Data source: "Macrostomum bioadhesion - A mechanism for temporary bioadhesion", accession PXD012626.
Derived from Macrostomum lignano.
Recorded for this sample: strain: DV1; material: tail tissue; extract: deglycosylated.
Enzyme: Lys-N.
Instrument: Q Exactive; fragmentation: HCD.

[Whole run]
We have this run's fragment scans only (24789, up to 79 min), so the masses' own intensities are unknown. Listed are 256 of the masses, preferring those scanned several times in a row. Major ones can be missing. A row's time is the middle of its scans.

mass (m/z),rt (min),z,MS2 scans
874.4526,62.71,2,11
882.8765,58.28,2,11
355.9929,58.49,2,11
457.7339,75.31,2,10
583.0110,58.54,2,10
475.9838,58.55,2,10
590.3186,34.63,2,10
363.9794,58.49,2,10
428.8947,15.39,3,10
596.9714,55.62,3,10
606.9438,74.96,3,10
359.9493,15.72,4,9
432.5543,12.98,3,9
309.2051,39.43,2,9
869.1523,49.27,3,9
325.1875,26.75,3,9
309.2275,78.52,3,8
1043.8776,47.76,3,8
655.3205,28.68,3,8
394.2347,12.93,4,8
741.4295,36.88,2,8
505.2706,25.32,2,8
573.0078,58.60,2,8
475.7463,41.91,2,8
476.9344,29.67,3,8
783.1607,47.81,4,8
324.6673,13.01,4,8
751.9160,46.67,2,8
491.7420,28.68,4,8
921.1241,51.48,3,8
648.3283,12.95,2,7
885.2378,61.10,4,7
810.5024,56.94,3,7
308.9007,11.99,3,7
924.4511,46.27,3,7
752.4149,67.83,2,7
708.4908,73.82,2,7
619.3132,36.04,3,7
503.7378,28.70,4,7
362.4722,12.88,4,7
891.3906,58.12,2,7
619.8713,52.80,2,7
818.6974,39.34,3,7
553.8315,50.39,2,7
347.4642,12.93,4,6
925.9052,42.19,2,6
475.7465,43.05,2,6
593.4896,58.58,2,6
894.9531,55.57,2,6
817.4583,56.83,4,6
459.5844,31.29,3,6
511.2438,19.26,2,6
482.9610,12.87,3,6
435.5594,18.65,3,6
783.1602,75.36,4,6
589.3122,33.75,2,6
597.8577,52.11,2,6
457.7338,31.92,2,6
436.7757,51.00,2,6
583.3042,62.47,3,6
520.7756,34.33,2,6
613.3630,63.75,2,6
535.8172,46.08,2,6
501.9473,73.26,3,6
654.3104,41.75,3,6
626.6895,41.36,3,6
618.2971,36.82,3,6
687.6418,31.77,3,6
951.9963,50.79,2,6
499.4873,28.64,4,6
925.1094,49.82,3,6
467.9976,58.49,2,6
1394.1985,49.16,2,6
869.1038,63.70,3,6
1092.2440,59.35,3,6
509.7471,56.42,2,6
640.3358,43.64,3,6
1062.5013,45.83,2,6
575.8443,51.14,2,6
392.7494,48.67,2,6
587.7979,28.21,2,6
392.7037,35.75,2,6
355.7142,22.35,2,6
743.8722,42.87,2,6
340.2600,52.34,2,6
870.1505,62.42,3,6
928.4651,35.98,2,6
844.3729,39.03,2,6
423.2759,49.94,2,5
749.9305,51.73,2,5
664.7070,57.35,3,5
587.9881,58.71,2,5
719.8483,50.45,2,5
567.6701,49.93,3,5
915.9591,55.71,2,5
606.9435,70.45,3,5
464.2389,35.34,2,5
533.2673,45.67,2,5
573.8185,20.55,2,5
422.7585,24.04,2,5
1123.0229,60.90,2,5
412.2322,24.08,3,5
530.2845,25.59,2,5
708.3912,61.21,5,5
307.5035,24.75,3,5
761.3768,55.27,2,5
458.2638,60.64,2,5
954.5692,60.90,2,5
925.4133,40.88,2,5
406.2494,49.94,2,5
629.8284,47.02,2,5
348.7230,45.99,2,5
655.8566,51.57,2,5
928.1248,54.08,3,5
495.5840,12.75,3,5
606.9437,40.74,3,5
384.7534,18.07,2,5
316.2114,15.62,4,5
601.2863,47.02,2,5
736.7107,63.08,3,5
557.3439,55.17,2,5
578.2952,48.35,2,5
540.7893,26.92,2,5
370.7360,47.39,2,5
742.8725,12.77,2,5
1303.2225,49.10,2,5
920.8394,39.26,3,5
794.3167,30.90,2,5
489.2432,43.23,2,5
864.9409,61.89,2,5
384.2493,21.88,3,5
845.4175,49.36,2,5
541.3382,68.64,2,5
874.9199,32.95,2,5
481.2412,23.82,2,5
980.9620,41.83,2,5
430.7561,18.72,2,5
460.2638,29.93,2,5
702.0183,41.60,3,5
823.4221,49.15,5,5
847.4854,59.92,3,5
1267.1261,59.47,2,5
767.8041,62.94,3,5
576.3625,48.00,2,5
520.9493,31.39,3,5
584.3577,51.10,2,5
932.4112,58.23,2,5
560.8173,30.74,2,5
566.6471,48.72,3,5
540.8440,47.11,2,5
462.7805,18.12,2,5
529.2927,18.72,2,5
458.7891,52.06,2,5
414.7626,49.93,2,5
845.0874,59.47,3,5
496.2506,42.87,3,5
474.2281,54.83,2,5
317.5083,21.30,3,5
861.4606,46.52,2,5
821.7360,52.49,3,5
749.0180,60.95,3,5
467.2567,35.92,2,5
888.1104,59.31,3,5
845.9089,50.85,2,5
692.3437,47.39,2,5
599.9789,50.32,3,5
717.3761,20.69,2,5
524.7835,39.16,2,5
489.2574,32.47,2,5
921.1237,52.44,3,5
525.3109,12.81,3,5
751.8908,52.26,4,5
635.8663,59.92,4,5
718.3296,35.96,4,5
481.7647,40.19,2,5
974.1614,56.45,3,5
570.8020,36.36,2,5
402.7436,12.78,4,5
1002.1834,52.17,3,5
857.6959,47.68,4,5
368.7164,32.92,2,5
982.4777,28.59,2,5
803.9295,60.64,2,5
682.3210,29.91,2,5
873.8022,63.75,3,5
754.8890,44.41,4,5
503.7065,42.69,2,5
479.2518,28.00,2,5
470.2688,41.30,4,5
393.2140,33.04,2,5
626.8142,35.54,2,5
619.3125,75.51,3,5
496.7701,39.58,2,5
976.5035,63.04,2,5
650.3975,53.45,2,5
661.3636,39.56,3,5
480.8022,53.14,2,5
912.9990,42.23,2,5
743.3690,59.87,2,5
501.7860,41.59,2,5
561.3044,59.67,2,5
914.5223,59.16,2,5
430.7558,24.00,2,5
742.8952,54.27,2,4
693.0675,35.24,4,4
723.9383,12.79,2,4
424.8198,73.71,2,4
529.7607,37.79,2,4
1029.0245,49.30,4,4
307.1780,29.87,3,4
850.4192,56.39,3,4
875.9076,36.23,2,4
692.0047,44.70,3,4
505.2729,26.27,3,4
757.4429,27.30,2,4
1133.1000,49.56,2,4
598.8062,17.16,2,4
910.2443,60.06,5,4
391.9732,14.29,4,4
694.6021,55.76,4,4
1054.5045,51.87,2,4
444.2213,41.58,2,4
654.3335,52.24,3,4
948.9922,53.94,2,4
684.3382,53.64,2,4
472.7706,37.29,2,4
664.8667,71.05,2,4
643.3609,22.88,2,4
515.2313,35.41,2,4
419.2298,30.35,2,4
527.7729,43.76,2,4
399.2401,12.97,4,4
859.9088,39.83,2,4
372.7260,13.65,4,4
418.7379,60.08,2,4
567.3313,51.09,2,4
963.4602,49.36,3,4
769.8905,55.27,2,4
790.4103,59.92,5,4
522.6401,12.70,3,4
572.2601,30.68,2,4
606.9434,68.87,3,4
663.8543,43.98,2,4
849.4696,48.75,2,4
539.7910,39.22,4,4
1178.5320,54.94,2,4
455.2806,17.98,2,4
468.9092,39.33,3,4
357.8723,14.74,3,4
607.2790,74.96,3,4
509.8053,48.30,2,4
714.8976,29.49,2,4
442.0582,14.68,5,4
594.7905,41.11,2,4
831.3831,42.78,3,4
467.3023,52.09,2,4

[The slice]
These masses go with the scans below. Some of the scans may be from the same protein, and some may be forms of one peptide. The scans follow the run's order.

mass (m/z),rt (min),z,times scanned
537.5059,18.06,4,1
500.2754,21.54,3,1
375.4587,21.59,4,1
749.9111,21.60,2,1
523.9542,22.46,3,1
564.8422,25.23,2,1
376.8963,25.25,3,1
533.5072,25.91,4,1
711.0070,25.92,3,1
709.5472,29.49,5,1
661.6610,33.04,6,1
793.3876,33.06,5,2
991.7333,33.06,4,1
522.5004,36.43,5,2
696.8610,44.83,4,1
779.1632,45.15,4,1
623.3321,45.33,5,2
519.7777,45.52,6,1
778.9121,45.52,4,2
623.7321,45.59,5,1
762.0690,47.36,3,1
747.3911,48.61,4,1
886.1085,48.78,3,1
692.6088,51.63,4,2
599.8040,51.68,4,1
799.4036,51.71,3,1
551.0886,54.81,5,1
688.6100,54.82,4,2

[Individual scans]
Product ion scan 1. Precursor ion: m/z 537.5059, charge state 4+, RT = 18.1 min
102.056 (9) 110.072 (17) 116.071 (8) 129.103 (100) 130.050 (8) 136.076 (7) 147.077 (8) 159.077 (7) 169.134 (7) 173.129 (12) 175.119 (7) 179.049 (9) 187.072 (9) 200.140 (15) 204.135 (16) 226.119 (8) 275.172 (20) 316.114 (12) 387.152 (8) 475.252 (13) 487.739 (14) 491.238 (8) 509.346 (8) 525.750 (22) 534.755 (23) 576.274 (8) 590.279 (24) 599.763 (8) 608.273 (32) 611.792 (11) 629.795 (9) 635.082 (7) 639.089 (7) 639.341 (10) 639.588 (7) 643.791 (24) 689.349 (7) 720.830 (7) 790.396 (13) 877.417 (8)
Explained peaks:
204.135,y2 +KG
275.172,y3 +A
475.252,y5 +AE
590.279,y6 +D
689.349,y7 +V
790.396,y8 +T
491.238,b8^2
534.755,b9^2 +S
608.273,b10^2 +M[Oxidation]
643.791,b11^2 +A
226.119,b2-NH3
525.750,b9-H2O^2
599.763,b10-NH3^2
720.830,b13-H2O^2
159.077,int. DA-CO
187.072,int. DA
200.140,int. AK
316.114,int. DAE
387.152,int. DAEA
102.056,imm(E)
110.072,imm(H)
Best hit: KNHQRAMDSM[Oxidation]AATVDAEAKG
Estimated probability: 98%
From: Myosin heavy chain (BOX15_Mlig030327g1, A0A267EE99)

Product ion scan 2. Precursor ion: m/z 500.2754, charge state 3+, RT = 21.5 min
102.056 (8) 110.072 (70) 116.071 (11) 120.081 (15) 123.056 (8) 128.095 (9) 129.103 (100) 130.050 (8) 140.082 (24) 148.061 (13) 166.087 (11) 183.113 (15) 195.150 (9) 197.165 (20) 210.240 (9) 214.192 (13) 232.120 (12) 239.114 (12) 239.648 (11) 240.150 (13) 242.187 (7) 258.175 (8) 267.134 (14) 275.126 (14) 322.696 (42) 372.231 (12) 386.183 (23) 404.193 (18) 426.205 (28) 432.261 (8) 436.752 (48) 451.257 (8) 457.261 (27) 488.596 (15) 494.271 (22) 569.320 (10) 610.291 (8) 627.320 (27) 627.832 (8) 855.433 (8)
Explained peaks:
148.061,y1 +E
322.696,y5^2
436.752,y7^2 +ID
627.320,b5
855.433,b7 +ID
130.050,y1-H2O
627.832,y10-NH3^2
610.291,b5-NH3
102.056,imm(E)
Best hit: QVRQDIDRRIAE
Estimated probability: 90%
From: Myosin heavy chain (BOX15_Mlig030327g1, A0A267EE99)

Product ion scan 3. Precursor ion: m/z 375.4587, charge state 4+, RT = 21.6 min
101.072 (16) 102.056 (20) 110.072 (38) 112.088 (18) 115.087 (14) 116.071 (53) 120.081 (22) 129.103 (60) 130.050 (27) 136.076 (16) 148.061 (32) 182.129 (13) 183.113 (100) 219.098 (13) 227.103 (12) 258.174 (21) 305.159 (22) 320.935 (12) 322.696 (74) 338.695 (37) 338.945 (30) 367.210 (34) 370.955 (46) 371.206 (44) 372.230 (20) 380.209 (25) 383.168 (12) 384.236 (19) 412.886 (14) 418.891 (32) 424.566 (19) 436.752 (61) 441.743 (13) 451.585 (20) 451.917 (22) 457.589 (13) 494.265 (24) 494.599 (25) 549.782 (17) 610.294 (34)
The same neutral mass as scan 2, at another charge and at about the same time. Shared peaks include that scan's y1, y5^2 and y7^2.
Explained peaks:
148.061,y1 +E
219.098,y2 +A
322.696,y5^2 +RRI
380.209,y6^2 +D
436.752,y7^2 +I
494.265,y8^2 +D
424.566,y10^3 +RQ
457.589,y11^3 +V
384.236,b3 +QVR
130.050,y1-H2O
549.782,y9-NH3^2
367.210,b3-NH3
610.294,b5-NH3
305.159,b5-H2O^2
101.072,a1
370.955,prec-H2O^4
371.206,prec-NH3^4
102.056,imm(E)
112.088,imm(R-NH3)
Best hit: QVRQDIDRRIAE
Estimated probability: 99%
From: Myosin heavy chain (BOX15_Mlig030327g1, A0A267EE99)

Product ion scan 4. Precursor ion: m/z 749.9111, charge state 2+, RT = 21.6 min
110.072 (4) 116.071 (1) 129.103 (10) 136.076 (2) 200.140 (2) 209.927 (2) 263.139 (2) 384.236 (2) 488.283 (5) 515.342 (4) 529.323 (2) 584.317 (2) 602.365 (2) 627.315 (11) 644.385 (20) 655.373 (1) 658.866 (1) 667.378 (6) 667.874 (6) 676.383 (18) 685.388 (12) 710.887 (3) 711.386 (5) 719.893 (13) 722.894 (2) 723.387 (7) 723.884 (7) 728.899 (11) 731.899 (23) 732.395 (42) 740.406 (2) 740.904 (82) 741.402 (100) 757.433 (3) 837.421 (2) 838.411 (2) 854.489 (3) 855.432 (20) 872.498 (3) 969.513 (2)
Explained peaks:
488.283,y4
644.385,y5 +R
872.498,y7 +ID
384.236,b3 +QVR
627.315,b5 +QD
740.406,b6 +I
855.432,b7 +D
584.317,b9^2 +RR
676.383,b11^2 +IA
854.489,y7-H2O
969.513,y8-H2O
837.421,b7-H2O
838.411,b7-NH3
667.378,b11-H2O^2
667.874,b11-NH3^2
200.140,a2
740.904,prec-H2O^2
741.402,prec-NH3^2
Best hit: QVRQDIDRRIAE
Estimated probability: 99%
From: Myosin heavy chain (BOX15_Mlig030327g1, A0A267EE99)

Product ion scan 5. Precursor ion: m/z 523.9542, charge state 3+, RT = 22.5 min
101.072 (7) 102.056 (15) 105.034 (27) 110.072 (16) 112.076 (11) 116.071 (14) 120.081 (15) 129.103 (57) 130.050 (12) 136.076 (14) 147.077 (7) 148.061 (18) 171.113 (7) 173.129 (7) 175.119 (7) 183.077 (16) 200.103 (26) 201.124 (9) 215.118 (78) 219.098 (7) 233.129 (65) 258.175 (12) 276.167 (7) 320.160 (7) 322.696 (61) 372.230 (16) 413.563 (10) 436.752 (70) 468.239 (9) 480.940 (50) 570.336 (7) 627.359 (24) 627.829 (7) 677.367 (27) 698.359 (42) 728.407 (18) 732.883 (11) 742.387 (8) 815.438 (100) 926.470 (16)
Against scan 3, the neutral mass is about 71.04 Da heavier. Shared peaks include that scan's y1, y2, y5^2 and y7^2.
Explained peaks:
148.061,y1 +E
219.098,y2 +A
322.696,y5^2 +RRI
436.752,y7^2 +ID
200.103,b2 +AQ
698.359,b6
926.470,b8 +ID
130.050,y1-H2O
627.359,y5-NH3
742.387,y6-NH3
627.829,y10-NH3^2
677.367,y11-NH3^2
183.077,b2-NH3
101.072,imm(Q)
102.056,imm(E)
Best hit: AQVRQDIDRRIAE
Estimated probability: 90%
From: Myosin heavy chain (BOX15_Mlig030327g1, A0A267EE99)

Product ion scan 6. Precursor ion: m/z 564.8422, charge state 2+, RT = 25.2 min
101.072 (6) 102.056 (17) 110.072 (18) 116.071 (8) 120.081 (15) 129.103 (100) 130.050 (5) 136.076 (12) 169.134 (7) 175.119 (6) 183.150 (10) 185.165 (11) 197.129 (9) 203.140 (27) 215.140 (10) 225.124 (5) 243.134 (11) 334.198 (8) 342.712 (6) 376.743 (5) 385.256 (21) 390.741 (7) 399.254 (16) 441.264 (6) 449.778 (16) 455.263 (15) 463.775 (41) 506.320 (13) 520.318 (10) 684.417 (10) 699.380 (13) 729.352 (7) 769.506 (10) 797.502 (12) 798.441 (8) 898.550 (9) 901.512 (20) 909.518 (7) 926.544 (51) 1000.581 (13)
Explained peaks:
203.140,y2 +LA
901.512,y8
1000.581,y9 +V
684.417,b6
342.712,b6^2
797.502,b7 +L
399.254,b7^2
926.544,b8 +E
463.775,b8^2
520.318,b9^2 +L
334.198,b6-NH3^2
390.741,b7-NH3^2
909.518,b8-NH3
455.263,b8-NH3^2
769.506,a7
898.550,a8
215.140,int. LE-CO
225.124,int. LE-H2O
243.134,int. LE
101.072,imm(Q)
102.056,imm(E)
Best hit: KVARTQLELA
Estimated probability: 99%
From: Myosin heavy chain (BOX15_Mlig030327g1, A0A267EE99)

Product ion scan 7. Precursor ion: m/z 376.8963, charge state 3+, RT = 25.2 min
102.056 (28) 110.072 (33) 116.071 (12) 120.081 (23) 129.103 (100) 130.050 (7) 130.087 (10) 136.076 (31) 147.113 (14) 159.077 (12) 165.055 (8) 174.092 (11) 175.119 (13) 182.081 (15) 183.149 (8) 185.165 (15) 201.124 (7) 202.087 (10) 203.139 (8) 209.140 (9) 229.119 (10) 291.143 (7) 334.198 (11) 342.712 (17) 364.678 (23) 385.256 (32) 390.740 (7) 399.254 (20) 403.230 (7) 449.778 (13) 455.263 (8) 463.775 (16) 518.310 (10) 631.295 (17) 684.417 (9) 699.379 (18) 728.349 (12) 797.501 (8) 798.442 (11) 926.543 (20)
Same neutral mass as scan 6, at another charge and at about the same time. The peaks in common include that scan's b6, b6^2, b7, b7^2, b8, b8^2 and y2.
Explained peaks:
203.139,y2 +LA
684.417,b6
342.712,b6^2
797.501,b7 +L
399.254,b7^2
926.543,b8 +E
463.775,b8^2
334.198,b6-NH3^2
390.740,b7-NH3^2
455.263,b8-NH3^2
102.056,imm(E)
Best hit: KVARTQLELA
Estimated probability: 80%
From: Myosin heavy chain (BOX15_Mlig030327g1, A0A267EE99), if the peptide is right

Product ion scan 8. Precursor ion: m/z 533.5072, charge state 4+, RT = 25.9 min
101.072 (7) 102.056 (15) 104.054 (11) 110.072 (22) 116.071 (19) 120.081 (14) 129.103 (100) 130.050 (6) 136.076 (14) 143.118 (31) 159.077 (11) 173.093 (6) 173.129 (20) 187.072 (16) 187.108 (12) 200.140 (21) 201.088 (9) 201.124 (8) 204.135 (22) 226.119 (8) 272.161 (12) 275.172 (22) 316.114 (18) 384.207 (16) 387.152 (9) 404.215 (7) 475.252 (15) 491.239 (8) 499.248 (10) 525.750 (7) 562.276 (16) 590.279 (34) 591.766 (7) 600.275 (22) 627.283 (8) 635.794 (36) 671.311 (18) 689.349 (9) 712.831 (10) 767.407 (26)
Against scan 1, this peptide measures about 15.99 Da lighter. Recurring here: that scan's b8^2, y2, y3, y5, y6 and y7. Moved by the same mass, divided by the ion's charge: that scan's b10^2 to 600.275, b11^2 to 635.794.
Explained peaks:
204.135,y2 +KG
275.172,y3 +A
404.215,y4 +E
475.252,y5 +A
590.279,y6 +D
689.349,y7 +V
491.239,b8^2
600.275,b10^2 +SM
635.794,b11^2 +A
671.311,b12^2 +A
187.108,y2-NH3
226.119,b2-NH3
525.750,b9-H2O^2
591.766,b10-NH3^2
627.283,b11-NH3^2
712.831,b13-H2O^2
159.077,int. DA-CO
173.093,int. AT
173.129,int. TV-CO
187.072,int. DA
200.140,int. AK
201.088,int. AE
201.124,int. TV
272.161,int. ATV
316.114,int. DAE
387.152,int. DAEA
101.072,imm(Q)
102.056,imm(E)
104.054,imm(M)
110.072,imm(H)
Best hit: KNHQRAMDSMAATVDAEAKG
Estimated probability: 99%
From: Myosin heavy chain (BOX15_Mlig030327g1, A0A267EE99)

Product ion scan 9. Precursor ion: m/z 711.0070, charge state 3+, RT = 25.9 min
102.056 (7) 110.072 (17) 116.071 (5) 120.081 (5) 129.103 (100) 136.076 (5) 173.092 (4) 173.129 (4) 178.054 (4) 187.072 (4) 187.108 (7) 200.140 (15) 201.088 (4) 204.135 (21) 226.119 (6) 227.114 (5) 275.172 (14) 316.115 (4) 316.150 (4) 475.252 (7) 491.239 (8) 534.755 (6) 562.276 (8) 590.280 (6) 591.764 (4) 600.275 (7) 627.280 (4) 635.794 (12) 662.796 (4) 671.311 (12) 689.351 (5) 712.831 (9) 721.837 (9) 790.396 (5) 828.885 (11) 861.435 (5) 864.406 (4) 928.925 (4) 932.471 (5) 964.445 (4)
Same neutral mass as scan 8, in a different charge state and at about the same time. Recurring here: that scan's b10^2, b11^2, b12^2, y2, y3, y5, y6 and y7.
Explained peaks:
204.135,y2 +KG
275.172,y3 +A
475.252,y5 +AE
590.280,y6 +D
689.351,y7 +V
790.396,y8 +T
861.435,y9 +A
932.471,y10 +A
491.239,b8^2
534.755,b9^2 +S
600.275,b10^2 +M
635.794,b11^2 +A
671.311,b12^2 +A
721.837,b13^2 +T
828.885,b15^2 +VD
864.406,b16^2 +A
928.925,b17^2 +E
964.445,b18^2 +A
187.108,y2-NH3
226.119,b2-NH3
591.764,b10-NH3^2
627.280,b11-NH3^2
662.796,b12-NH3^2
712.831,b13-H2O^2
173.092,int. AT
187.072,int. DA
200.140,int. AK
201.088,int. AE
316.115,int. DAE
316.150,int. TVD
102.056,imm(E)
110.072,imm(H)
Best hit: KNHQRAMDSMAATVDAEAKG
Estimated probability: 99%
From: Myosin heavy chain (BOX15_Mlig030327g1, A0A267EE99)

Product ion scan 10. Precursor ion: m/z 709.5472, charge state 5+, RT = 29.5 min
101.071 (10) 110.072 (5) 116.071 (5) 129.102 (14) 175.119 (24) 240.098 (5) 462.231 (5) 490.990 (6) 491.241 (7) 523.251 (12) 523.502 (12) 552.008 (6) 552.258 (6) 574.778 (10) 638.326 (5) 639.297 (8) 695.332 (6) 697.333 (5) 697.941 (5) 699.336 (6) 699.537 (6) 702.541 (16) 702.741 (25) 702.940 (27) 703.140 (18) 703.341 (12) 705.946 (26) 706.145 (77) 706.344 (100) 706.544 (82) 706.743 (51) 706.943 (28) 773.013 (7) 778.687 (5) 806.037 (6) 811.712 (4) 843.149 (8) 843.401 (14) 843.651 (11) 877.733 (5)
Explained peaks:
175.119,y1 +R
462.231,y4 +SAE
574.778,y10^2
639.297,y11^2 +E
697.333,y17^3
778.687,y19^3 +ED
811.712,y20^3 +V
240.098,b2-NH3
638.326,b5-NH3
101.071,a1
705.946,prec-H2O^5
706.145,prec-NH3^5
706.344,prec-NH3^5+i
706.544,prec-NH3^5+2i
706.743,prec-NH3^5+3i
Best hit: QQLREIQSQVEDEQRQRDEAREQAMSAER
Estimated probability: 90%
From: Myosin heavy chain (BOX15_Mlig030327g1, A0A267EE99)

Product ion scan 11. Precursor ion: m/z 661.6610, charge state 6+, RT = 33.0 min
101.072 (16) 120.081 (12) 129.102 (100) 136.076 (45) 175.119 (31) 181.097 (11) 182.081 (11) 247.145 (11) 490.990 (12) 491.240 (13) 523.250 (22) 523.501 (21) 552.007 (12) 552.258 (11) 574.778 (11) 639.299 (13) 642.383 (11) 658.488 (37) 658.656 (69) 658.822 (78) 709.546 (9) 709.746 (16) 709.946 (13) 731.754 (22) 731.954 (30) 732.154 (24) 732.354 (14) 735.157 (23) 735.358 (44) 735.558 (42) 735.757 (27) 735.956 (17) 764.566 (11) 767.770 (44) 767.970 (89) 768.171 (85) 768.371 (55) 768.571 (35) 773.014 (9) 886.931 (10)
Explained peaks:
175.119,y1 +R
574.778,y10^2
639.299,y11^2 +E
658.488,prec-NH3^6
101.072,imm(Q)
136.076,imm(Y)
658.656,prec-NH3^6+i
658.822,prec-NH3^6+2i
Best hit: KYQQQLREIQSQVEDEQRQRDEAREQAMSAER as its M+2 isotope
Estimated probability: 60%
From: Myosin heavy chain (BOX15_Mlig030327g1, A0A267EE99), if the peptide is right

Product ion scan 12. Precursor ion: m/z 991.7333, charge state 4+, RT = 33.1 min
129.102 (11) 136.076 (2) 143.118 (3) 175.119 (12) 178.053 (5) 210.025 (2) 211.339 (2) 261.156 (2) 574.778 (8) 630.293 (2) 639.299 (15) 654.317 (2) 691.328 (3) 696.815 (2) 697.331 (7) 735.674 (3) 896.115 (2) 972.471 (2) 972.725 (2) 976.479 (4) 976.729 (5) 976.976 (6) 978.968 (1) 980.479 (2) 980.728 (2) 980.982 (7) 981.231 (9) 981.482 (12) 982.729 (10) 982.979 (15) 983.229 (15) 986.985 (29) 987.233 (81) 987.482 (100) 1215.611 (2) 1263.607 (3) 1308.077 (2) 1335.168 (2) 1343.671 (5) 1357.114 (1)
Explained peaks:
175.119,y1 +R
574.778,y10^2
639.299,y11^2 +E
696.815,y12^2 +D
980.982,y16^2
654.317,y16^3
697.331,y17^3 +E
735.674,y18^3 +D
1343.671,b21^2
896.115,b21^3
1263.607,b31^3
630.293,y11-H2O^2
1335.168,b21-NH3^2
986.985,prec-H2O^4
987.233,prec-NH3^4
136.076,imm(Y)
981.482,y16^2+i
987.482,prec-NH3^4+i
Best hit: KYQQQLREIQSQVEDEQRQRDEAREQAMSAER as its M+1 isotope
Estimated probability: 30%
Also possible: KYQQ[Deamidated]QLREIQSQVEDEQRQRDEAREQAMSAER (prob. 5%); KYQQQ[Deamidated]LREIQSQVEDEQRQRDEAREQAMSAER (prob. 5%)
Deamidation and a 13C precursor both add about 1 Da.
From: Myosin heavy chain (BOX15_Mlig030327g1, A0A267EE99), if the peptide is right

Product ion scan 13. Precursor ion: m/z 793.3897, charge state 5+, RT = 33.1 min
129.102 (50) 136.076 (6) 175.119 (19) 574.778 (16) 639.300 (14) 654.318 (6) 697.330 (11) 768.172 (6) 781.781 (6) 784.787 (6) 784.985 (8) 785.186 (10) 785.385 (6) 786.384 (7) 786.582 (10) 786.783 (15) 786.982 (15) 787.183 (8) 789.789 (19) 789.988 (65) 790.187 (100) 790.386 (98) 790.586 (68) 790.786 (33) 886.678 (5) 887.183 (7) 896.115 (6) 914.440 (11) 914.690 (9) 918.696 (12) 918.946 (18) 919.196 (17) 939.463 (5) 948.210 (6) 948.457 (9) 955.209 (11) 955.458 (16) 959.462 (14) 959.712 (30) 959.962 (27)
Compared with scan 10, this peptide measures about 419.21 Da heavier. Shared peaks include scan 10's y1, y10^2, y11^2 and y17^3.
Explained peaks:
175.119,y1 +R
574.778,y10^2
639.300,y11^2 +E
654.318,y16^3
697.330,y17^3 +E
896.115,b21^3
789.789,prec-H2O^5
789.988,prec-NH3^5
136.076,imm(Y)
790.187,prec-NH3^5+i
790.386,prec-NH3^5+2i
790.586,prec-NH3^5+3i
Best hit: KYQQQLREIQSQVEDEQRQRDEAREQAMSAER
Estimated probability: 60%
From: Myosin heavy chain (BOX15_Mlig030327g1, A0A267EE99), if the peptide is right

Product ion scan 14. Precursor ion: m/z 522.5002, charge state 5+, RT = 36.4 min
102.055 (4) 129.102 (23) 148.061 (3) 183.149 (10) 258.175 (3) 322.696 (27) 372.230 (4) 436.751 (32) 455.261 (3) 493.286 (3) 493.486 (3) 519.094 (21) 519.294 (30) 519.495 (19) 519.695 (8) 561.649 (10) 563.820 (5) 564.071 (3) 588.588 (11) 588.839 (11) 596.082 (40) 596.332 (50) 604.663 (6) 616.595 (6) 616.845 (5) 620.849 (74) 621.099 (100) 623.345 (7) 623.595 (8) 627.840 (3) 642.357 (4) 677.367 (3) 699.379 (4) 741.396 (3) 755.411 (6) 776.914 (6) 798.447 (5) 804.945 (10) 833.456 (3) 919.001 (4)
Relative to scan 5, this peptide measures about 1038.62 Da heavier. Recurring here: that scan's y1, y5^2 and y7^2.
Explained peaks:
148.061,y1 +E
322.696,y5^2
436.751,y7^2 +ID
561.649,y14^3
604.663,y15^3 +E
642.357,y16^3 +L
741.396,y6-H2O
677.367,y11-NH3^2
776.914,y13-NH3^2
833.456,y14-NH3^2
455.261,b8-NH3^2
519.094,prec-NH3^5
102.055,imm(E)
519.294,prec-NH3^5+i
519.495,prec-NH3^5+2i
519.695,prec-NH3^5+3i
Best hit: KVARTQLELAQVRQDIDRRIAE
Estimated probability: 90%
From: Myosin heavy chain (BOX15_Mlig030327g1, A0A267EE99)

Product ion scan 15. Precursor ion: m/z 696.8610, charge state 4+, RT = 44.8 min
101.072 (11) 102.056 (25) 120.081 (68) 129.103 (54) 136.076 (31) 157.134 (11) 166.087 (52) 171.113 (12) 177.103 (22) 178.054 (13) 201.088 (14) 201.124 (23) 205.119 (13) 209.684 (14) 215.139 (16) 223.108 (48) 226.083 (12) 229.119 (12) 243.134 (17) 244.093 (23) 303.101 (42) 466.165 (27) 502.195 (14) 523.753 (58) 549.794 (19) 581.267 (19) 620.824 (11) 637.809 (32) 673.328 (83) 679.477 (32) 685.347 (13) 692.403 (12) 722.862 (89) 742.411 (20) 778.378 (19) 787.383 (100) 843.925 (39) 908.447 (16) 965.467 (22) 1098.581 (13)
Explained peaks:
523.753,y10^2
581.267,y11^2 +D
637.809,y12^2 +L
673.328,y13^2 +A
722.862,y14^2 +V
787.383,y15^2 +E
843.925,y16^2 +L
908.447,y17^2 +E
965.467,y18^2 +N
129.103,b2^2 +KK
742.411,b6
1098.581,b9 +INE
549.794,b9^2
778.378,y15-H2O^2
171.113,int. VA
201.124,int. DI-CO
215.139,int. LE-CO
229.119,int. DI
243.134,int. LE
244.093,int. QD
101.072,imm(Q)
102.056,imm(E)
Best hit: KKLEQDINELEVALDSANRARADAD
Estimated probability: 90%
From: Myosin heavy chain (BOX15_Mlig030327g1, A0A267EE99)

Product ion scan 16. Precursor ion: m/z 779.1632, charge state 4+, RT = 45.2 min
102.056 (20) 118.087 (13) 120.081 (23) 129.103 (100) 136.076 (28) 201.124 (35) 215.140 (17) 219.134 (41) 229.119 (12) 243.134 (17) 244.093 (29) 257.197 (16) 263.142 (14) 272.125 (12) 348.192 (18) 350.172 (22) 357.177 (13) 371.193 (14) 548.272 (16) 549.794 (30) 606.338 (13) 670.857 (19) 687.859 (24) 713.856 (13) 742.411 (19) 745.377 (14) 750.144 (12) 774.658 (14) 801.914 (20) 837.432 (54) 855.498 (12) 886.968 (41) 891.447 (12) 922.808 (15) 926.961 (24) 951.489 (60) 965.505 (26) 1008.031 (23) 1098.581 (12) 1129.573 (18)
Explained peaks:
118.087,y1 +V
219.134,y2 +T
687.859,y13^2
745.377,y14^2 +D
801.914,y15^2 +L
837.432,y16^2 +A
886.968,y17^2 +V
951.489,y18^2 +E
1008.031,y19^2 +L
1129.573,y21^2 +NE
257.197,b2 +KK
129.103,b2^2
742.411,b6
855.498,b7 +I
1098.581,b9 +NE
549.794,b9^2
606.338,b10^2 +L
670.857,b11^2 +E
922.808,b25^3
965.505,b26^3 +K
201.124,y2-H2O
774.658,prec-NH3^4
215.140,int. LE-CO
229.119,int. DI
243.134,int. LE
244.093,int. QD
357.177,int. QDI
371.193,int. LEQ
102.056,imm(E)
Best hit: KKLEQDINELEVALDSANRARADADKTV as its M+1 isotope
Estimated probability: 90%
From: Myosin heavy chain (BOX15_Mlig030327g1, A0A267EE99)

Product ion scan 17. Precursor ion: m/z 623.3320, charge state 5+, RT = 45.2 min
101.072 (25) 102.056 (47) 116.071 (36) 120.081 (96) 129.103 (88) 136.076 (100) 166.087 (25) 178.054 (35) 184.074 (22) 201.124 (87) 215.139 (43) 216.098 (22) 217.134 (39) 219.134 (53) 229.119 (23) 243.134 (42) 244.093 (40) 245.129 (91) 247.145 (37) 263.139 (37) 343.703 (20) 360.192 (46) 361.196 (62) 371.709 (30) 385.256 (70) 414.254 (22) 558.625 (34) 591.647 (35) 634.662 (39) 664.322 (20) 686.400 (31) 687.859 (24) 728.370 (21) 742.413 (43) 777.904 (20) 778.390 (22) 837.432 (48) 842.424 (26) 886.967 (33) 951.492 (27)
Compared with scan 15, the neutral mass is about 328.21 Da heavier. Recurring here: that scan's b2^2 and b6. Moved by the same mass, divided by the ion's charge: scan 15's y10^2 to 687.859 (y13^2 here), y13^2 to 837.432 (y16^2 here), y14^2 to 886.967 (y17^2 here), y15^2 to 951.492 (y18^2 here).
Explained peaks:
219.134,y2 +TV
687.859,y13^2
837.432,y16^2 +ALD
558.625,y16^3
886.967,y17^2 +V
591.647,y17^3
951.492,y18^2 +E
634.662,y18^3
129.103,b2^2 +KK
742.413,b6
371.709,b6^2
201.124,y2-H2O
101.072,imm(Q)
102.056,imm(E)
Best hit: KKLEQDINELEVALDSANRARADADKTV
Estimated probability: 90%
From: Myosin heavy chain (BOX15_Mlig030327g1, A0A267EE99)

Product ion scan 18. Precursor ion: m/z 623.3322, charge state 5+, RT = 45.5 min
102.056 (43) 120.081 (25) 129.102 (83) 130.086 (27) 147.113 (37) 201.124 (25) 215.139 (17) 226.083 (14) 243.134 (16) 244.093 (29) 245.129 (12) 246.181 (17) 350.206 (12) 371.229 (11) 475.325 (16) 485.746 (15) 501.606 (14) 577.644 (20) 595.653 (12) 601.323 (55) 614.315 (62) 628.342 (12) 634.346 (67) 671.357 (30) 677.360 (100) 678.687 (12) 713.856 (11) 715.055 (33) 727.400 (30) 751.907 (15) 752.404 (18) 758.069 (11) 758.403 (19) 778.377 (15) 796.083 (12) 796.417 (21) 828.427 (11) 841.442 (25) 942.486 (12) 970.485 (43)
Explained peaks:
147.113,y1 +K
246.181,y2 +V
475.325,y4 +KT
751.907,y14^2
501.606,y14^3
577.644,y16^3 +LD
601.323,y17^3 +A
634.346,y18^3 +V
677.360,y19^3 +E
715.055,y20^3 +L
758.069,y21^3 +E
796.083,y22^3 +N
371.229,b3 +KLE
614.315,b5 +QD
727.400,b6 +I
841.442,b7 +N
970.485,b8 +E
485.746,b8^2
129.102,y1-H2O
130.086,y1-NH3
758.403,y7-H2O
942.486,a8
201.124,int. TV
215.139,int. LE-CO
243.134,int. LE
244.093,int. QD
102.056,imm(E)
752.404,y14^2+i
796.417,y22^3+i
Best hit: KLEQDINELEVALDSANRARADADKTVK
Estimated probability: 90%
From: Myosin heavy chain (BOX15_Mlig030327g1, A0A267EE99)

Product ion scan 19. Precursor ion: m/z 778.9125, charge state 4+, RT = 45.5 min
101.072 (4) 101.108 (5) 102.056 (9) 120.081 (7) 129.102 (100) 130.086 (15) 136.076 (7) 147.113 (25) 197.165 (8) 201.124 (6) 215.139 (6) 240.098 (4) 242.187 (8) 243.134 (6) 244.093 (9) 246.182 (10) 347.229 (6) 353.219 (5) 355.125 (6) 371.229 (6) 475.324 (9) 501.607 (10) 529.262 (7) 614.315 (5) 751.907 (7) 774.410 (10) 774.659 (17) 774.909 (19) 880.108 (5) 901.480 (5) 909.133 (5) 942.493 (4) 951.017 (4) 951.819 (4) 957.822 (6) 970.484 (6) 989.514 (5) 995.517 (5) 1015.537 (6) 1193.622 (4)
Same neutral mass as scan 18, in a different charge state and at about the same time. The peaks in common include scan 18's b3, b5, b8, y1, y2, y4, y14^2 and y14^3.
Explained peaks:
147.113,y1 +K
246.182,y2 +V
347.229,y3 +T
475.324,y4 +K
751.907,y14^2
501.607,y14^3
901.480,y17^2 +ALD
951.017,y18^2 +V
1015.537,y19^2 +E
1193.622,y22^2 +NEL
957.822,y26^3
995.517,y27^3 +L
242.187,b2 +KL
371.229,b3 +E
614.315,b5 +QD
970.484,b8 +INE
880.108,b24^3
989.514,b27^3 +KTV
129.102,y1-H2O
130.086,y1-NH3
942.493,y18-NH3^2
353.219,b3-H2O
101.108,a1
774.410,prec-H2O^4
774.659,prec-NH3^4
201.124,int. TV
215.139,int. LE-CO
243.134,int. LE
244.093,int. QD
101.072,imm(Q)
102.056,imm(E)
774.909,prec-NH3^4+i
Best hit: KLEQDINELEVALDSANRARADADKTVK
Estimated probability: 99%
From: Myosin heavy chain (BOX15_Mlig030327g1, A0A267EE99)

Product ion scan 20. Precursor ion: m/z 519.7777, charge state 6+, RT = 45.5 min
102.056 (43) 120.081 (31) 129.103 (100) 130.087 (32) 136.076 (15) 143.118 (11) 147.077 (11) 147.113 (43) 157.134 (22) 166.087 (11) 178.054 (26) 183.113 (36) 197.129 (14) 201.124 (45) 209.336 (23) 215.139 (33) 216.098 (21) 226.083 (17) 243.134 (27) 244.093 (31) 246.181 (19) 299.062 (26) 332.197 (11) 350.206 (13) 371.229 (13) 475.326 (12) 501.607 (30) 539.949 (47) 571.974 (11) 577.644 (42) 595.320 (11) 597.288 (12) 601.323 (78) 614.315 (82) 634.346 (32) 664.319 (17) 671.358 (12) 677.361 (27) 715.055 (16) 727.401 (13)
Explained peaks:
147.113,y1 +K
246.181,y2 +V
475.326,y4 +KT
501.607,y14^3
539.949,y15^3 +D
577.644,y16^3 +L
601.323,y17^3 +A
634.346,y18^3 +V
677.361,y19^3 +E
715.055,y20^3 +L
371.229,b3 +KLE
614.315,b5 +QD
727.401,b6 +I
129.103,y1-H2O
130.087,y1-NH3
597.288,b5-NH3
183.113,int. TV-H2O
201.124,int. TV
215.139,int. LE-CO
216.098,int. QD-CO
243.134,int. LE
244.093,int. QD
102.056,imm(E)
Best hit: KLEQDINELEVALDSANRARADADKTVK as its M+1 isotope
Estimated probability: 85%
From: Myosin heavy chain (BOX15_Mlig030327g1, A0A267EE99)

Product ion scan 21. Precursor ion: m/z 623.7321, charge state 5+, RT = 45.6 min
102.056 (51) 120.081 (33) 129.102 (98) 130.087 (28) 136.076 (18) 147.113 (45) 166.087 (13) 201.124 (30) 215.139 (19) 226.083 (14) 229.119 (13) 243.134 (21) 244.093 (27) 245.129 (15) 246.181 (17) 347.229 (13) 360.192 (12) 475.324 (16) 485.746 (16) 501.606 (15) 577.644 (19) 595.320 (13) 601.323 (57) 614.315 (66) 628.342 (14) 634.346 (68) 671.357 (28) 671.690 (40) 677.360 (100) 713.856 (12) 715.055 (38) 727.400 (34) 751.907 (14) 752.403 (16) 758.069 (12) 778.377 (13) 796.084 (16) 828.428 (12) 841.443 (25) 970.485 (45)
Explained peaks:
147.113,y1 +K
246.181,y2 +V
347.229,y3 +T
475.324,y4 +K
751.907,y14^2
501.606,y14^3
577.644,y16^3 +LD
601.323,y17^3 +A
634.346,y18^3 +V
677.360,y19^3 +E
715.055,y20^3 +L
758.069,y21^3 +E
796.084,y22^3 +N
614.315,b5
727.400,b6 +I
841.443,b7 +N
970.485,b8 +E
485.746,b8^2
129.102,y1-H2O
130.087,y1-NH3
201.124,int. TV
215.139,int. LE-CO
229.119,int. DI
243.134,int. LE
244.093,int. QD
102.056,imm(E)
752.403,y14^2+i
Best hit: KLEQDINELEVALDSANRARADADKTVK as its M+2 isotope
Estimated probability: 85%
From: Myosin heavy chain (BOX15_Mlig030327g1, A0A267EE99)

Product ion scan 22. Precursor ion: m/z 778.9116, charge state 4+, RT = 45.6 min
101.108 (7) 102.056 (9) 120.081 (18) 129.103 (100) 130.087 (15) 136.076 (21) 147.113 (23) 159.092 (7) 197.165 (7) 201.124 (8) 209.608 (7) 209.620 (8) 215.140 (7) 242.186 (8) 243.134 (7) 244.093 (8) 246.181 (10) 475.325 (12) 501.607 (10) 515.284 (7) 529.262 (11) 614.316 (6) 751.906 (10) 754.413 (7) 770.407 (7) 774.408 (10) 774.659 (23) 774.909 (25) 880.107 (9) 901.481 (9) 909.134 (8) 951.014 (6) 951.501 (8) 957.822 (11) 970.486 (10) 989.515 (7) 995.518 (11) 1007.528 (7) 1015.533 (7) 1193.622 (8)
Same precursor as scan 19 and at about the same time. The peaks in common include that scan's y14^2, y14^3, y17^2, y18^2, y19^2, y22^2, y26^3 and y27^3.
Explained peaks:
147.113,y1 +K
246.181,y2 +V
475.325,y4 +KT
751.906,y14^2
501.607,y14^3
901.481,y17^2 +ALD
951.014,y18^2 +V
1015.533,y19^2 +E
1193.622,y22^2 +NEL
957.822,y26^3
995.518,y27^3 +L
242.186,b2 +KL
614.316,b5 +EQD
970.486,b8 +INE
880.107,b24^3
989.515,b27^3 +KTV
129.103,y1-H2O
130.087,y1-NH3
101.108,a1
774.408,prec-H2O^4
774.659,prec-NH3^4
201.124,int. TV
215.140,int. LE-CO
243.134,int. LE
244.093,int. QD
102.056,imm(E)
774.909,prec-NH3^4+i
Best hit: KLEQDINELEVALDSANRARADADKTVK
Estimated probability: 90%
From: Myosin heavy chain (BOX15_Mlig030327g1, A0A267EE99)

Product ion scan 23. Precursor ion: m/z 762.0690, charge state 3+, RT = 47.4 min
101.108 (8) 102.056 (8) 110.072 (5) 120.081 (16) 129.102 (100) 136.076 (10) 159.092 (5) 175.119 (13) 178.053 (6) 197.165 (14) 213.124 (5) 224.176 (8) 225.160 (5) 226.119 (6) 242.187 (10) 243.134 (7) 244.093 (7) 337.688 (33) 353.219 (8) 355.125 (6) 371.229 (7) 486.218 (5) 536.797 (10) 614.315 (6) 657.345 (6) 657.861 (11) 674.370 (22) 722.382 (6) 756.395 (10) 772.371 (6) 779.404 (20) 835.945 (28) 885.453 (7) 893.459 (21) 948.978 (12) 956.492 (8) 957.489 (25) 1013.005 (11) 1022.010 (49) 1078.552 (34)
Against scan 22, the neutral mass is about 828.43 Da lighter. The peaks in common include that scan's b2 and b5. Moved by the same mass, divided by the ion's charge: that scan's y14^2 to 337.688 (y6^2 here), y18^2 to 536.797 (y10^2 here), y22^2 to 779.404 (y14^2 here).
Explained peaks:
175.119,y1 +R
674.370,y6
337.688,y6^2
536.797,y10^2
657.861,y12^2 +LE
722.382,y13^2 +E
779.404,y14^2 +N
835.945,y15^2 +I
893.459,y16^2 +D
957.489,y17^2 +Q
1022.010,y18^2 +E
1078.552,y19^2 +L
242.187,b2 +KL
371.229,b3 +E
614.315,b5 +QD
657.345,y6-NH3
772.371,y7-NH3
885.453,y8-NH3
956.492,y9-NH3
948.978,y17-NH3^2
1013.005,y18-H2O^2
224.176,b2-H2O
225.160,b2-NH3
353.219,b3-H2O
101.108,a1
756.395,prec-NH3^3
243.134,int. LE
244.093,int. QD
486.218,int. LEQD
102.056,imm(E)
Best hit: KLEQDINELEVALDSANRAR
Estimated probability: 99%
From: Myosin heavy chain (BOX15_Mlig030327g1, A0A267EE99)

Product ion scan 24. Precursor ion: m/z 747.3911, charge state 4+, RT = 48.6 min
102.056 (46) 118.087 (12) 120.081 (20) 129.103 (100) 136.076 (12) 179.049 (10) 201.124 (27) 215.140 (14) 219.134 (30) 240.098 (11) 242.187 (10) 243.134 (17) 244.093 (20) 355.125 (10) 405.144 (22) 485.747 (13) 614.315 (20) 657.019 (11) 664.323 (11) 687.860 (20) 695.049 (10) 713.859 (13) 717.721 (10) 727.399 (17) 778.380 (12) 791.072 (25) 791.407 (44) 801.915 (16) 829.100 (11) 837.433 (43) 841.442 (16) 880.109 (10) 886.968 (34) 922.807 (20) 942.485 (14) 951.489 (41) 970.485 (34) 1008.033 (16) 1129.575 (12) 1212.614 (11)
Explained peaks:
118.087,y1 +V
219.134,y2 +T
687.860,y13^2
801.915,y15^2 +LD
837.433,y16^2 +A
886.968,y17^2 +V
951.489,y18^2 +E
1008.033,y19^2 +L
1129.575,y21^2 +NE
791.072,y22^3 +I
242.187,b2 +KL
614.315,b5 +EQD
727.399,b6 +I
841.442,b7 +N
970.485,b8 +E
485.747,b8^2
1212.614,b10 +LE
880.109,b24^3
922.807,b25^3 +K
201.124,y2-H2O
942.485,y18-H2O^2
215.140,int. LE-CO
243.134,int. LE
244.093,int. QD
102.056,imm(E)
791.407,y22^3+i
Best hit: KLEQDINELEVALDSANRARADADKTV as its M+2 isotope
Estimated probability: 99%
From: Myosin heavy chain (BOX15_Mlig030327g1, A0A267EE99)

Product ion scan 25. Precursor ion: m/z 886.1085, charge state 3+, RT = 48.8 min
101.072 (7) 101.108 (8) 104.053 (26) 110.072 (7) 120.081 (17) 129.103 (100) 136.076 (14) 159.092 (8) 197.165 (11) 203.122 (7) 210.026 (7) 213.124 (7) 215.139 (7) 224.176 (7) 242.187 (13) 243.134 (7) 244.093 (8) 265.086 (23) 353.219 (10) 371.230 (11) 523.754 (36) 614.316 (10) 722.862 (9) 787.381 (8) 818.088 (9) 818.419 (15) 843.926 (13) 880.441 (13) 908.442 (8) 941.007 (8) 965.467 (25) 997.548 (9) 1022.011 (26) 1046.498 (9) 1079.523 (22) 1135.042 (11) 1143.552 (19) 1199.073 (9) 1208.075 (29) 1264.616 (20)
Against scan 15, the neutral mass is about 128.11 Da lighter. Shared peaks include scan 15's y10^2, y14^2, y15^2, y16^2, y17^2 and y18^2.
Explained peaks:
1046.498,y10
523.754,y10^2
722.862,y14^2
787.381,y15^2 +E
843.926,y16^2 +L
908.442,y17^2 +E
965.467,y18^2 +N
1022.011,y19^2 +I
1079.523,y20^2 +D
1143.552,y21^2 +Q
1208.075,y22^2 +E
1264.616,y23^2 +L
242.187,b2 +KL
371.230,b3 +E
614.316,b5 +QD
1135.042,y21-NH3^2
1199.073,y22-H2O^2
224.176,b2-H2O
353.219,b3-H2O
101.108,a1
880.441,prec-NH3^3
215.139,int. LE-CO
243.134,int. LE
244.093,int. QD
101.072,imm(Q)
Best hit: KLEQDINELEVALDSANRARADAD
Estimated probability: 90%
From: Myosin heavy chain (BOX15_Mlig030327g1, A0A267EE99)

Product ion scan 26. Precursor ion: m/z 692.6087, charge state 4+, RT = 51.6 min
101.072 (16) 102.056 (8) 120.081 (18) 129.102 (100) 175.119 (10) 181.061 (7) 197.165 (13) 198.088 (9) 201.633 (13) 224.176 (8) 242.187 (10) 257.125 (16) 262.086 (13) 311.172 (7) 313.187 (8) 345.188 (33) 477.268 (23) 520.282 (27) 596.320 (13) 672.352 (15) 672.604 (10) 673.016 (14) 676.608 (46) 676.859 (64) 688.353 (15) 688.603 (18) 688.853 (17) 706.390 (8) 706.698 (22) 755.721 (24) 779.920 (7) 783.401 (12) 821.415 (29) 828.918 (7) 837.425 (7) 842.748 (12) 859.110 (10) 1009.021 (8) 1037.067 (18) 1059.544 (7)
Explained peaks:
175.119,y1 +R
201.633,y3^2 +RA
345.188,y6^2 +SAE
311.172,y8^3 +LE
477.268,y12^3
779.920,y13^2 +E
520.282,y13^3
837.425,y14^2 +D
596.320,y15^3 +L
1009.021,y17^2 +TE
673.016,y17^3
706.698,y18^3 +T
755.721,y19^3 +F
842.748,y21^3 +NM[Oxidation]
242.187,b2 +KL
706.390,y12-H2O^2
828.918,y14-NH3^2
224.176,b2-H2O
676.608,prec-CH4SO^4
688.353,prec-NH3^4
262.086,int. NM[Oxidation]
101.072,imm(Q)
102.056,imm(E)
120.081,imm(F)
676.859,prec-CH4SO^4+i
688.603,prec-NH3^4+i
688.853,prec-NH3^4+2i
Best hit: KLNM[Oxidation]FTTELDELRTQLESAERAR
Estimated probability: 99%
From: Myosin heavy chain (BOX15_Mlig030327g1, A0A267EE99)

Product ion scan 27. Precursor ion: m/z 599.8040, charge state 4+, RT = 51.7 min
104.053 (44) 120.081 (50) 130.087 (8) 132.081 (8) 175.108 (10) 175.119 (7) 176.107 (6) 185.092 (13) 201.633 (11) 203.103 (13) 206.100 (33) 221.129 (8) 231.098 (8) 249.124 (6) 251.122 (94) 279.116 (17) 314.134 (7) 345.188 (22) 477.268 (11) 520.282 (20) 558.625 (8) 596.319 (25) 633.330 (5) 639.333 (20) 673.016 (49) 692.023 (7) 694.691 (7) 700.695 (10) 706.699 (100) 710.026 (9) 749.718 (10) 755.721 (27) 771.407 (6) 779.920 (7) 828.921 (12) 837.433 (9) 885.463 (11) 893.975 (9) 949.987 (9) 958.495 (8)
Against scan 26, the neutral mass is about 371.22 Da lighter. The peaks in common include scan 26's y12^3, y13^2, y13^3, y14^2, y15^3, y17^3, y18^3 and y19^3.
Explained peaks:
175.119,y1 +R
201.633,y3^2 +RA
345.188,y6^2 +SAE
477.268,y12^3
779.920,y13^2 +E
520.282,y13^3
837.433,y14^2 +D
558.625,y14^3
893.975,y15^2 +L
596.319,y15^3
958.495,y16^2 +E
639.333,y16^3
673.016,y17^3 +T
706.699,y18^3 +T
755.721,y19^3 +F
279.116,b2 +MF
771.407,y13-NH3^2
828.921,y14-NH3^2
885.463,y15-NH3^2
949.987,y16-NH3^2
251.122,a2
175.108,int. TT-CO
185.092,int. TT-H2O
203.103,int. TT
221.129,int. FT-CO
231.098,int. TE
249.124,int. FT
104.053,imm(M)
120.081,imm(F)
Best hit: MFTTELDELRTQLESAERAR
Estimated probability: 99%
From: Myosin heavy chain (BOX15_Mlig030327g1, A0A267EE99)

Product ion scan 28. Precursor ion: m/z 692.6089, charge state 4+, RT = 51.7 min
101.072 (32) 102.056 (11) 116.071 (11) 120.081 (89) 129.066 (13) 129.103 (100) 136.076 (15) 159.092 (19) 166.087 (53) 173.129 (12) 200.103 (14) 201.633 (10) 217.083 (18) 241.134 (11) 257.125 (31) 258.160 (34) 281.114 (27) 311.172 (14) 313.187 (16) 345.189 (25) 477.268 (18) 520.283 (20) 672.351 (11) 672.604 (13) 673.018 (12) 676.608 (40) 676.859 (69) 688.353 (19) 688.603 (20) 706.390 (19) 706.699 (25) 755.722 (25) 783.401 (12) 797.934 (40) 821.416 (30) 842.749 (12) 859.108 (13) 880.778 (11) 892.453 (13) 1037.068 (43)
Same precursor as scan 26 and at about the same time. Shared peaks include that scan's y6^2, y8^3, y12^3, y13^3, y17^3, y18^3, y19^3 and y21^3.
Explained peaks:
201.633,y3^2 +RAR
345.189,y6^2 +SAE
311.172,y8^3 +LE
477.268,y12^3
520.283,y13^3 +E
673.018,y17^3
706.699,y18^3 +T
755.722,y19^3 +F
842.749,y21^3 +NM[Oxidation]
706.390,y12-H2O^2
676.608,prec-CH4SO^4
688.353,prec-NH3^4
101.072,imm(Q)
102.056,imm(E)
120.081,imm(F)
676.859,prec-CH4SO^4+i
688.603,prec-NH3^4+i
Best hit: KLNM[Oxidation]FTTELDELRTQLESAERAR
Estimated probability: 90%
From: Myosin heavy chain (BOX15_Mlig030327g1, A0A267EE99)

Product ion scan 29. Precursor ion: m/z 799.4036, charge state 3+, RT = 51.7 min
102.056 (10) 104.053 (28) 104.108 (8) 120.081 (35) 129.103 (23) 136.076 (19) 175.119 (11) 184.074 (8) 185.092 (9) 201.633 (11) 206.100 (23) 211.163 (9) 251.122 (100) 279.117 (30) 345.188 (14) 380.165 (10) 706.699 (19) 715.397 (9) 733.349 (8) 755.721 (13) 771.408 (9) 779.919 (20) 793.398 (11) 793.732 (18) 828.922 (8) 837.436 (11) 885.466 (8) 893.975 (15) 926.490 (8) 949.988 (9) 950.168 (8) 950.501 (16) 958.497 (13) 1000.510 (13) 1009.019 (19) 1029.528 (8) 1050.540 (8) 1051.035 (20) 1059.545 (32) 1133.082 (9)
Same neutral mass as scan 27, at another charge and at about the same time. Shared peaks include scan 27's y3^2, y6^2, y13^2, y14^2, y15^2, y16^2, y18^3 and y19^3.
Explained peaks:
175.119,y1 +R
201.633,y3^2 +RA
345.188,y6^2 +SAE
715.397,y12^2
779.919,y13^2 +E
837.436,y14^2 +D
893.975,y15^2 +L
958.497,y16^2 +E
1009.019,y17^2 +T
706.699,y18^3 +T
1133.082,y19^2 +F
755.721,y19^3
279.117,b2 +MF
380.165,b3 +T
733.349,b12^2
771.408,y13-NH3^2
828.922,y14-NH3^2
885.466,y15-NH3^2
949.988,y16-NH3^2
1000.510,y17-NH3^2
1050.540,y18-H2O^2
1051.035,y18-NH3^2
251.122,a2
793.398,prec-H2O^3
793.732,prec-NH3^3
102.056,imm(E)
104.053,imm(M)
120.081,imm(F)
Best hit: MFTTELDELRTQLESAERAR
Estimated probability: 99%
From: Myosin heavy chain (BOX15_Mlig030327g1, A0A267EE99)

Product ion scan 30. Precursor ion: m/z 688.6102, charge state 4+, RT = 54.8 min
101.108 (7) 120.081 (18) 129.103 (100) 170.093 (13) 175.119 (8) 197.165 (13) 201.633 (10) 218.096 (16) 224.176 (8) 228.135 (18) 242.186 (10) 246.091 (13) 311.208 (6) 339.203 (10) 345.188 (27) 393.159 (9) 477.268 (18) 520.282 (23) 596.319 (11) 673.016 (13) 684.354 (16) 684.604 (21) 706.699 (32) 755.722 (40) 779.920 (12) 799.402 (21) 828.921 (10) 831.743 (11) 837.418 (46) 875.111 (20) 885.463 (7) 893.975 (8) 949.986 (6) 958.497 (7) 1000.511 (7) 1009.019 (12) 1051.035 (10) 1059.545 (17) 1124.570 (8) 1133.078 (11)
Relative to scan 26, the neutral mass is about 15.99 Da lighter. Shared peaks include scan 26's y12^3, y13^2, y13^3, y15^3, y17^2, y17^3, y18^3 and y19^3.
Explained peaks:
175.119,y1 +R
201.633,y3^2 +RA
345.188,y6^2 +SAE
477.268,y12^3
779.920,y13^2 +E
520.282,y13^3
893.975,y15^2 +LD
596.319,y15^3
958.497,y16^2 +E
1009.019,y17^2 +T
673.016,y17^3
706.699,y18^3 +T
1133.078,y19^2 +F
755.722,y19^3
799.402,y20^3 +M
875.111,y22^3 +LN
242.186,b2 +KL
828.921,y14-NH3^2
885.463,y15-NH3^2
949.986,y16-NH3^2
1000.511,y17-NH3^2
1051.035,y18-NH3^2
1124.570,y19-NH3^2
224.176,b2-H2O
339.203,b3-NH3
101.108,a1
684.354,prec-NH3^4
218.096,int. NM-CO
228.135,int. LN
246.091,int. NM
393.159,int. NMF
120.081,imm(F)
684.604,prec-NH3^4+i
Best hit: KLNMFTTELDELRTQLESAERAR
Estimated probability: 99%
From: Myosin heavy chain (BOX15_Mlig030327g1, A0A267EE99)

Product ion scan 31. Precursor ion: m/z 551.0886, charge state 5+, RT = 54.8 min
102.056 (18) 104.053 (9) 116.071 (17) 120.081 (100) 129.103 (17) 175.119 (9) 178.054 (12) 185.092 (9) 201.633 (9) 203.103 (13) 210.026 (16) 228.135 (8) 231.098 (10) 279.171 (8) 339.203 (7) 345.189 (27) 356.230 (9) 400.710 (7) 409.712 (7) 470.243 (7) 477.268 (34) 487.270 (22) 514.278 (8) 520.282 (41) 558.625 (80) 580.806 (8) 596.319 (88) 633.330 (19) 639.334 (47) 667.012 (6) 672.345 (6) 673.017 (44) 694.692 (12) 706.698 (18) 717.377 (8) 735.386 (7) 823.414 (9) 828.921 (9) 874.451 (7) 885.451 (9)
The same neutral mass as scan 30, in a different charge state and at about the same time. Shared peaks include scan 30's y1, y3^2, y6^2, y12^3, y13^3, y15^3, y17^3 and y18^3.
Explained peaks:
175.119,y1 +R
201.633,y3^2 +RA
345.189,y6^2 +SAE
409.712,y7^2 +E
580.806,y10^2 +TQL
477.268,y12^3 +LR
520.282,y13^3 +E
558.625,y14^3 +D
596.319,y15^3 +L
639.334,y16^3 +E
673.017,y17^3 +T
706.698,y18^3 +T
356.230,b3 +KLN
487.270,b4 +M
735.386,b6 +FT
514.278,y4-NH3
672.345,y6-NH3
828.921,y14-NH3^2
339.203,b3-NH3
470.243,b4-NH3
185.092,int. TT-H2O
203.103,int. TT
228.135,int. LN
231.098,int. TE
102.056,imm(E)
104.053,imm(M)
120.081,imm(F)
Best hit: KLNMFTTELDELRTQLESAERAR
Estimated probability: 99%
From: Myosin heavy chain (BOX15_Mlig030327g1, A0A267EE99)

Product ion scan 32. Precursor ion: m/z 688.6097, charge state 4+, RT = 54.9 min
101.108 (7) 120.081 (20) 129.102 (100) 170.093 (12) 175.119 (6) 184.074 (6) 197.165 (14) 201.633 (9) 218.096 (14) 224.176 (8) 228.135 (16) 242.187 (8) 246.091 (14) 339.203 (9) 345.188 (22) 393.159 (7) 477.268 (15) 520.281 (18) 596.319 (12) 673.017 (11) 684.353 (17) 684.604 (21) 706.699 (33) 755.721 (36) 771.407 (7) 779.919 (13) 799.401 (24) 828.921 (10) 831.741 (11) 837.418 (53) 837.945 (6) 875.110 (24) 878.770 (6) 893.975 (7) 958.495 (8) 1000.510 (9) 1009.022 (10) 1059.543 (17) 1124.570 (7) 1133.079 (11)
Same precursor as scan 30 and at about the same time. Recurring here: scan 30's y16^2, y17^2, y17^3, y18^3, y19^2, y19^3, y20^3 and y22^3.
Explained peaks:
175.119,y1 +R
201.633,y3^2 +RA
345.188,y6^2 +SAE
477.268,y12^3
779.919,y13^2 +E
520.281,y13^3
893.975,y15^2 +LD
596.319,y15^3
958.495,y16^2 +E
1009.022,y17^2 +T
673.017,y17^3
706.699,y18^3 +T
1133.079,y19^2 +F
755.721,y19^3
799.401,y20^3 +M
875.110,y22^3 +LN
242.187,b2 +KL
771.407,y13-NH3^2
828.921,y14-NH3^2
1000.510,y17-NH3^2
1124.570,y19-NH3^2
224.176,b2-H2O
339.203,b3-NH3
101.108,a1
684.353,prec-NH3^4
218.096,int. NM-CO
228.135,int. LN
246.091,int. NM
393.159,int. NMF
120.081,imm(F)
684.604,prec-NH3^4+i
Best hit: KLNMFTTELDELRTQLESAERAR
Estimated probability: 99%
From: Myosin heavy chain (BOX15_Mlig030327g1, A0A267EE99)

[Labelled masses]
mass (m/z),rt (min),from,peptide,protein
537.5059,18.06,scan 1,KNHQRAMDSM[Oxidation]AATVDAEAKG,Myosin heavy chain (A0A267EE99)
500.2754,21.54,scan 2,QVRQDIDRRIAE,Myosin heavy chain (A0A267EE99)
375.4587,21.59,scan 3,QVRQDIDRRIAE,Myosin heavy chain (A0A267EE99)
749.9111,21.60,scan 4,QVRQDIDRRIAE,Myosin heavy chain (A0A267EE99)
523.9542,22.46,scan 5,AQVRQDIDRRIAE,Myosin heavy chain (A0A267EE99)
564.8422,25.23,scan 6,KVARTQLELA,Myosin heavy chain (A0A267EE99)
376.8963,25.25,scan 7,KVARTQLELA (uncertain),"Myosin heavy chain (A0A267EE99), if the peptide is right"
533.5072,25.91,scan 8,KNHQRAMDSMAATVDAEAKG,Myosin heavy chain (A0A267EE99)
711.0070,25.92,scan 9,KNHQRAMDSMAATVDAEAKG,Myosin heavy chain (A0A267EE99)
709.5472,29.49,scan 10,QQLREIQSQVEDEQRQRDEAREQAMSAER,Myosin heavy chain (A0A267EE99)
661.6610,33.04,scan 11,KYQQQLREIQSQVEDEQRQRDEAREQAMSAER as its M+2 isotope (uncertain),"Myosin heavy chain (A0A267EE99), if the peptide is right"
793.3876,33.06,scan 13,KYQQQLREIQSQVEDEQRQRDEAREQAMSAER (uncertain),"Myosin heavy chain (A0A267EE99), if the peptide is right"
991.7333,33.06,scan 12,KYQQQLREIQSQVEDEQRQRDEAREQAMSAER as its M+1 isotope (only a guess),"Myosin heavy chain (A0A267EE99), if the peptide is right"
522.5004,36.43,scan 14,KVARTQLELAQVRQDIDRRIAE,Myosin heavy chain (A0A267EE99)
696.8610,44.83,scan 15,KKLEQDINELEVALDSANRARADAD,Myosin heavy chain (A0A267EE99)
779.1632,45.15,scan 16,KKLEQDINELEVALDSANRARADADKTV as its M+1 isotope,Myosin heavy chain (A0A267EE99)
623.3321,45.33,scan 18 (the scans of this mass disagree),KLEQDINELEVALDSANRARADADKTVK,Myosin heavy chain (A0A267EE99)
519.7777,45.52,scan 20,KLEQDINELEVALDSANRARADADKTVK as its M+1 isotope,Myosin heavy chain (A0A267EE99)
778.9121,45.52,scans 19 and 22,KLEQDINELEVALDSANRARADADKTVK,Myosin heavy chain (A0A267EE99)
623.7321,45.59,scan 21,KLEQDINELEVALDSANRARADADKTVK as its M+2 isotope,Myosin heavy chain (A0A267EE99)
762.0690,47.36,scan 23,KLEQDINELEVALDSANRAR,Myosin heavy chain (A0A267EE99)
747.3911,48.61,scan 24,KLEQDINELEVALDSANRARADADKTV as its M+2 isotope,Myosin heavy chain (A0A267EE99)
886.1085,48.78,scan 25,KLEQDINELEVALDSANRARADAD,Myosin heavy chain (A0A267EE99)
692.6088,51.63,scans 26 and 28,KLNM[Oxidation]FTTELDELRTQLESAERAR,Myosin heavy chain (A0A267EE99)
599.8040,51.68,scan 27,MFTTELDELRTQLESAERAR,Myosin heavy chain (A0A267EE99)
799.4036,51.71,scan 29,MFTTELDELRTQLESAERAR,Myosin heavy chain (A0A267EE99)
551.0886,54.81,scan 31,KLNMFTTELDELRTQLESAERAR,Myosin heavy chain (A0A267EE99)
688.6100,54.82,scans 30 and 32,KLNMFTTELDELRTQLESAERAR,Myosin heavy chain (A0A267EE99)

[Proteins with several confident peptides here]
- Scans 1, 2, 3, 4, 5, 6, 8, 9, 10, 14, 15, 16, 17, 18, 19, 20, 21, 22, 23, 24, 25, 26, 27, 28, 29, 30, 31 and 32: 14 peptides of Myosin heavy chain (BOX15_Mlig030327g1, A0A267EE99). These scans cover residues 1554-1575, 1585-1604, 1613-1641 and 1645-1696 of its 1943 residues. Scans 7, 11, 12 and 13 may belong here too.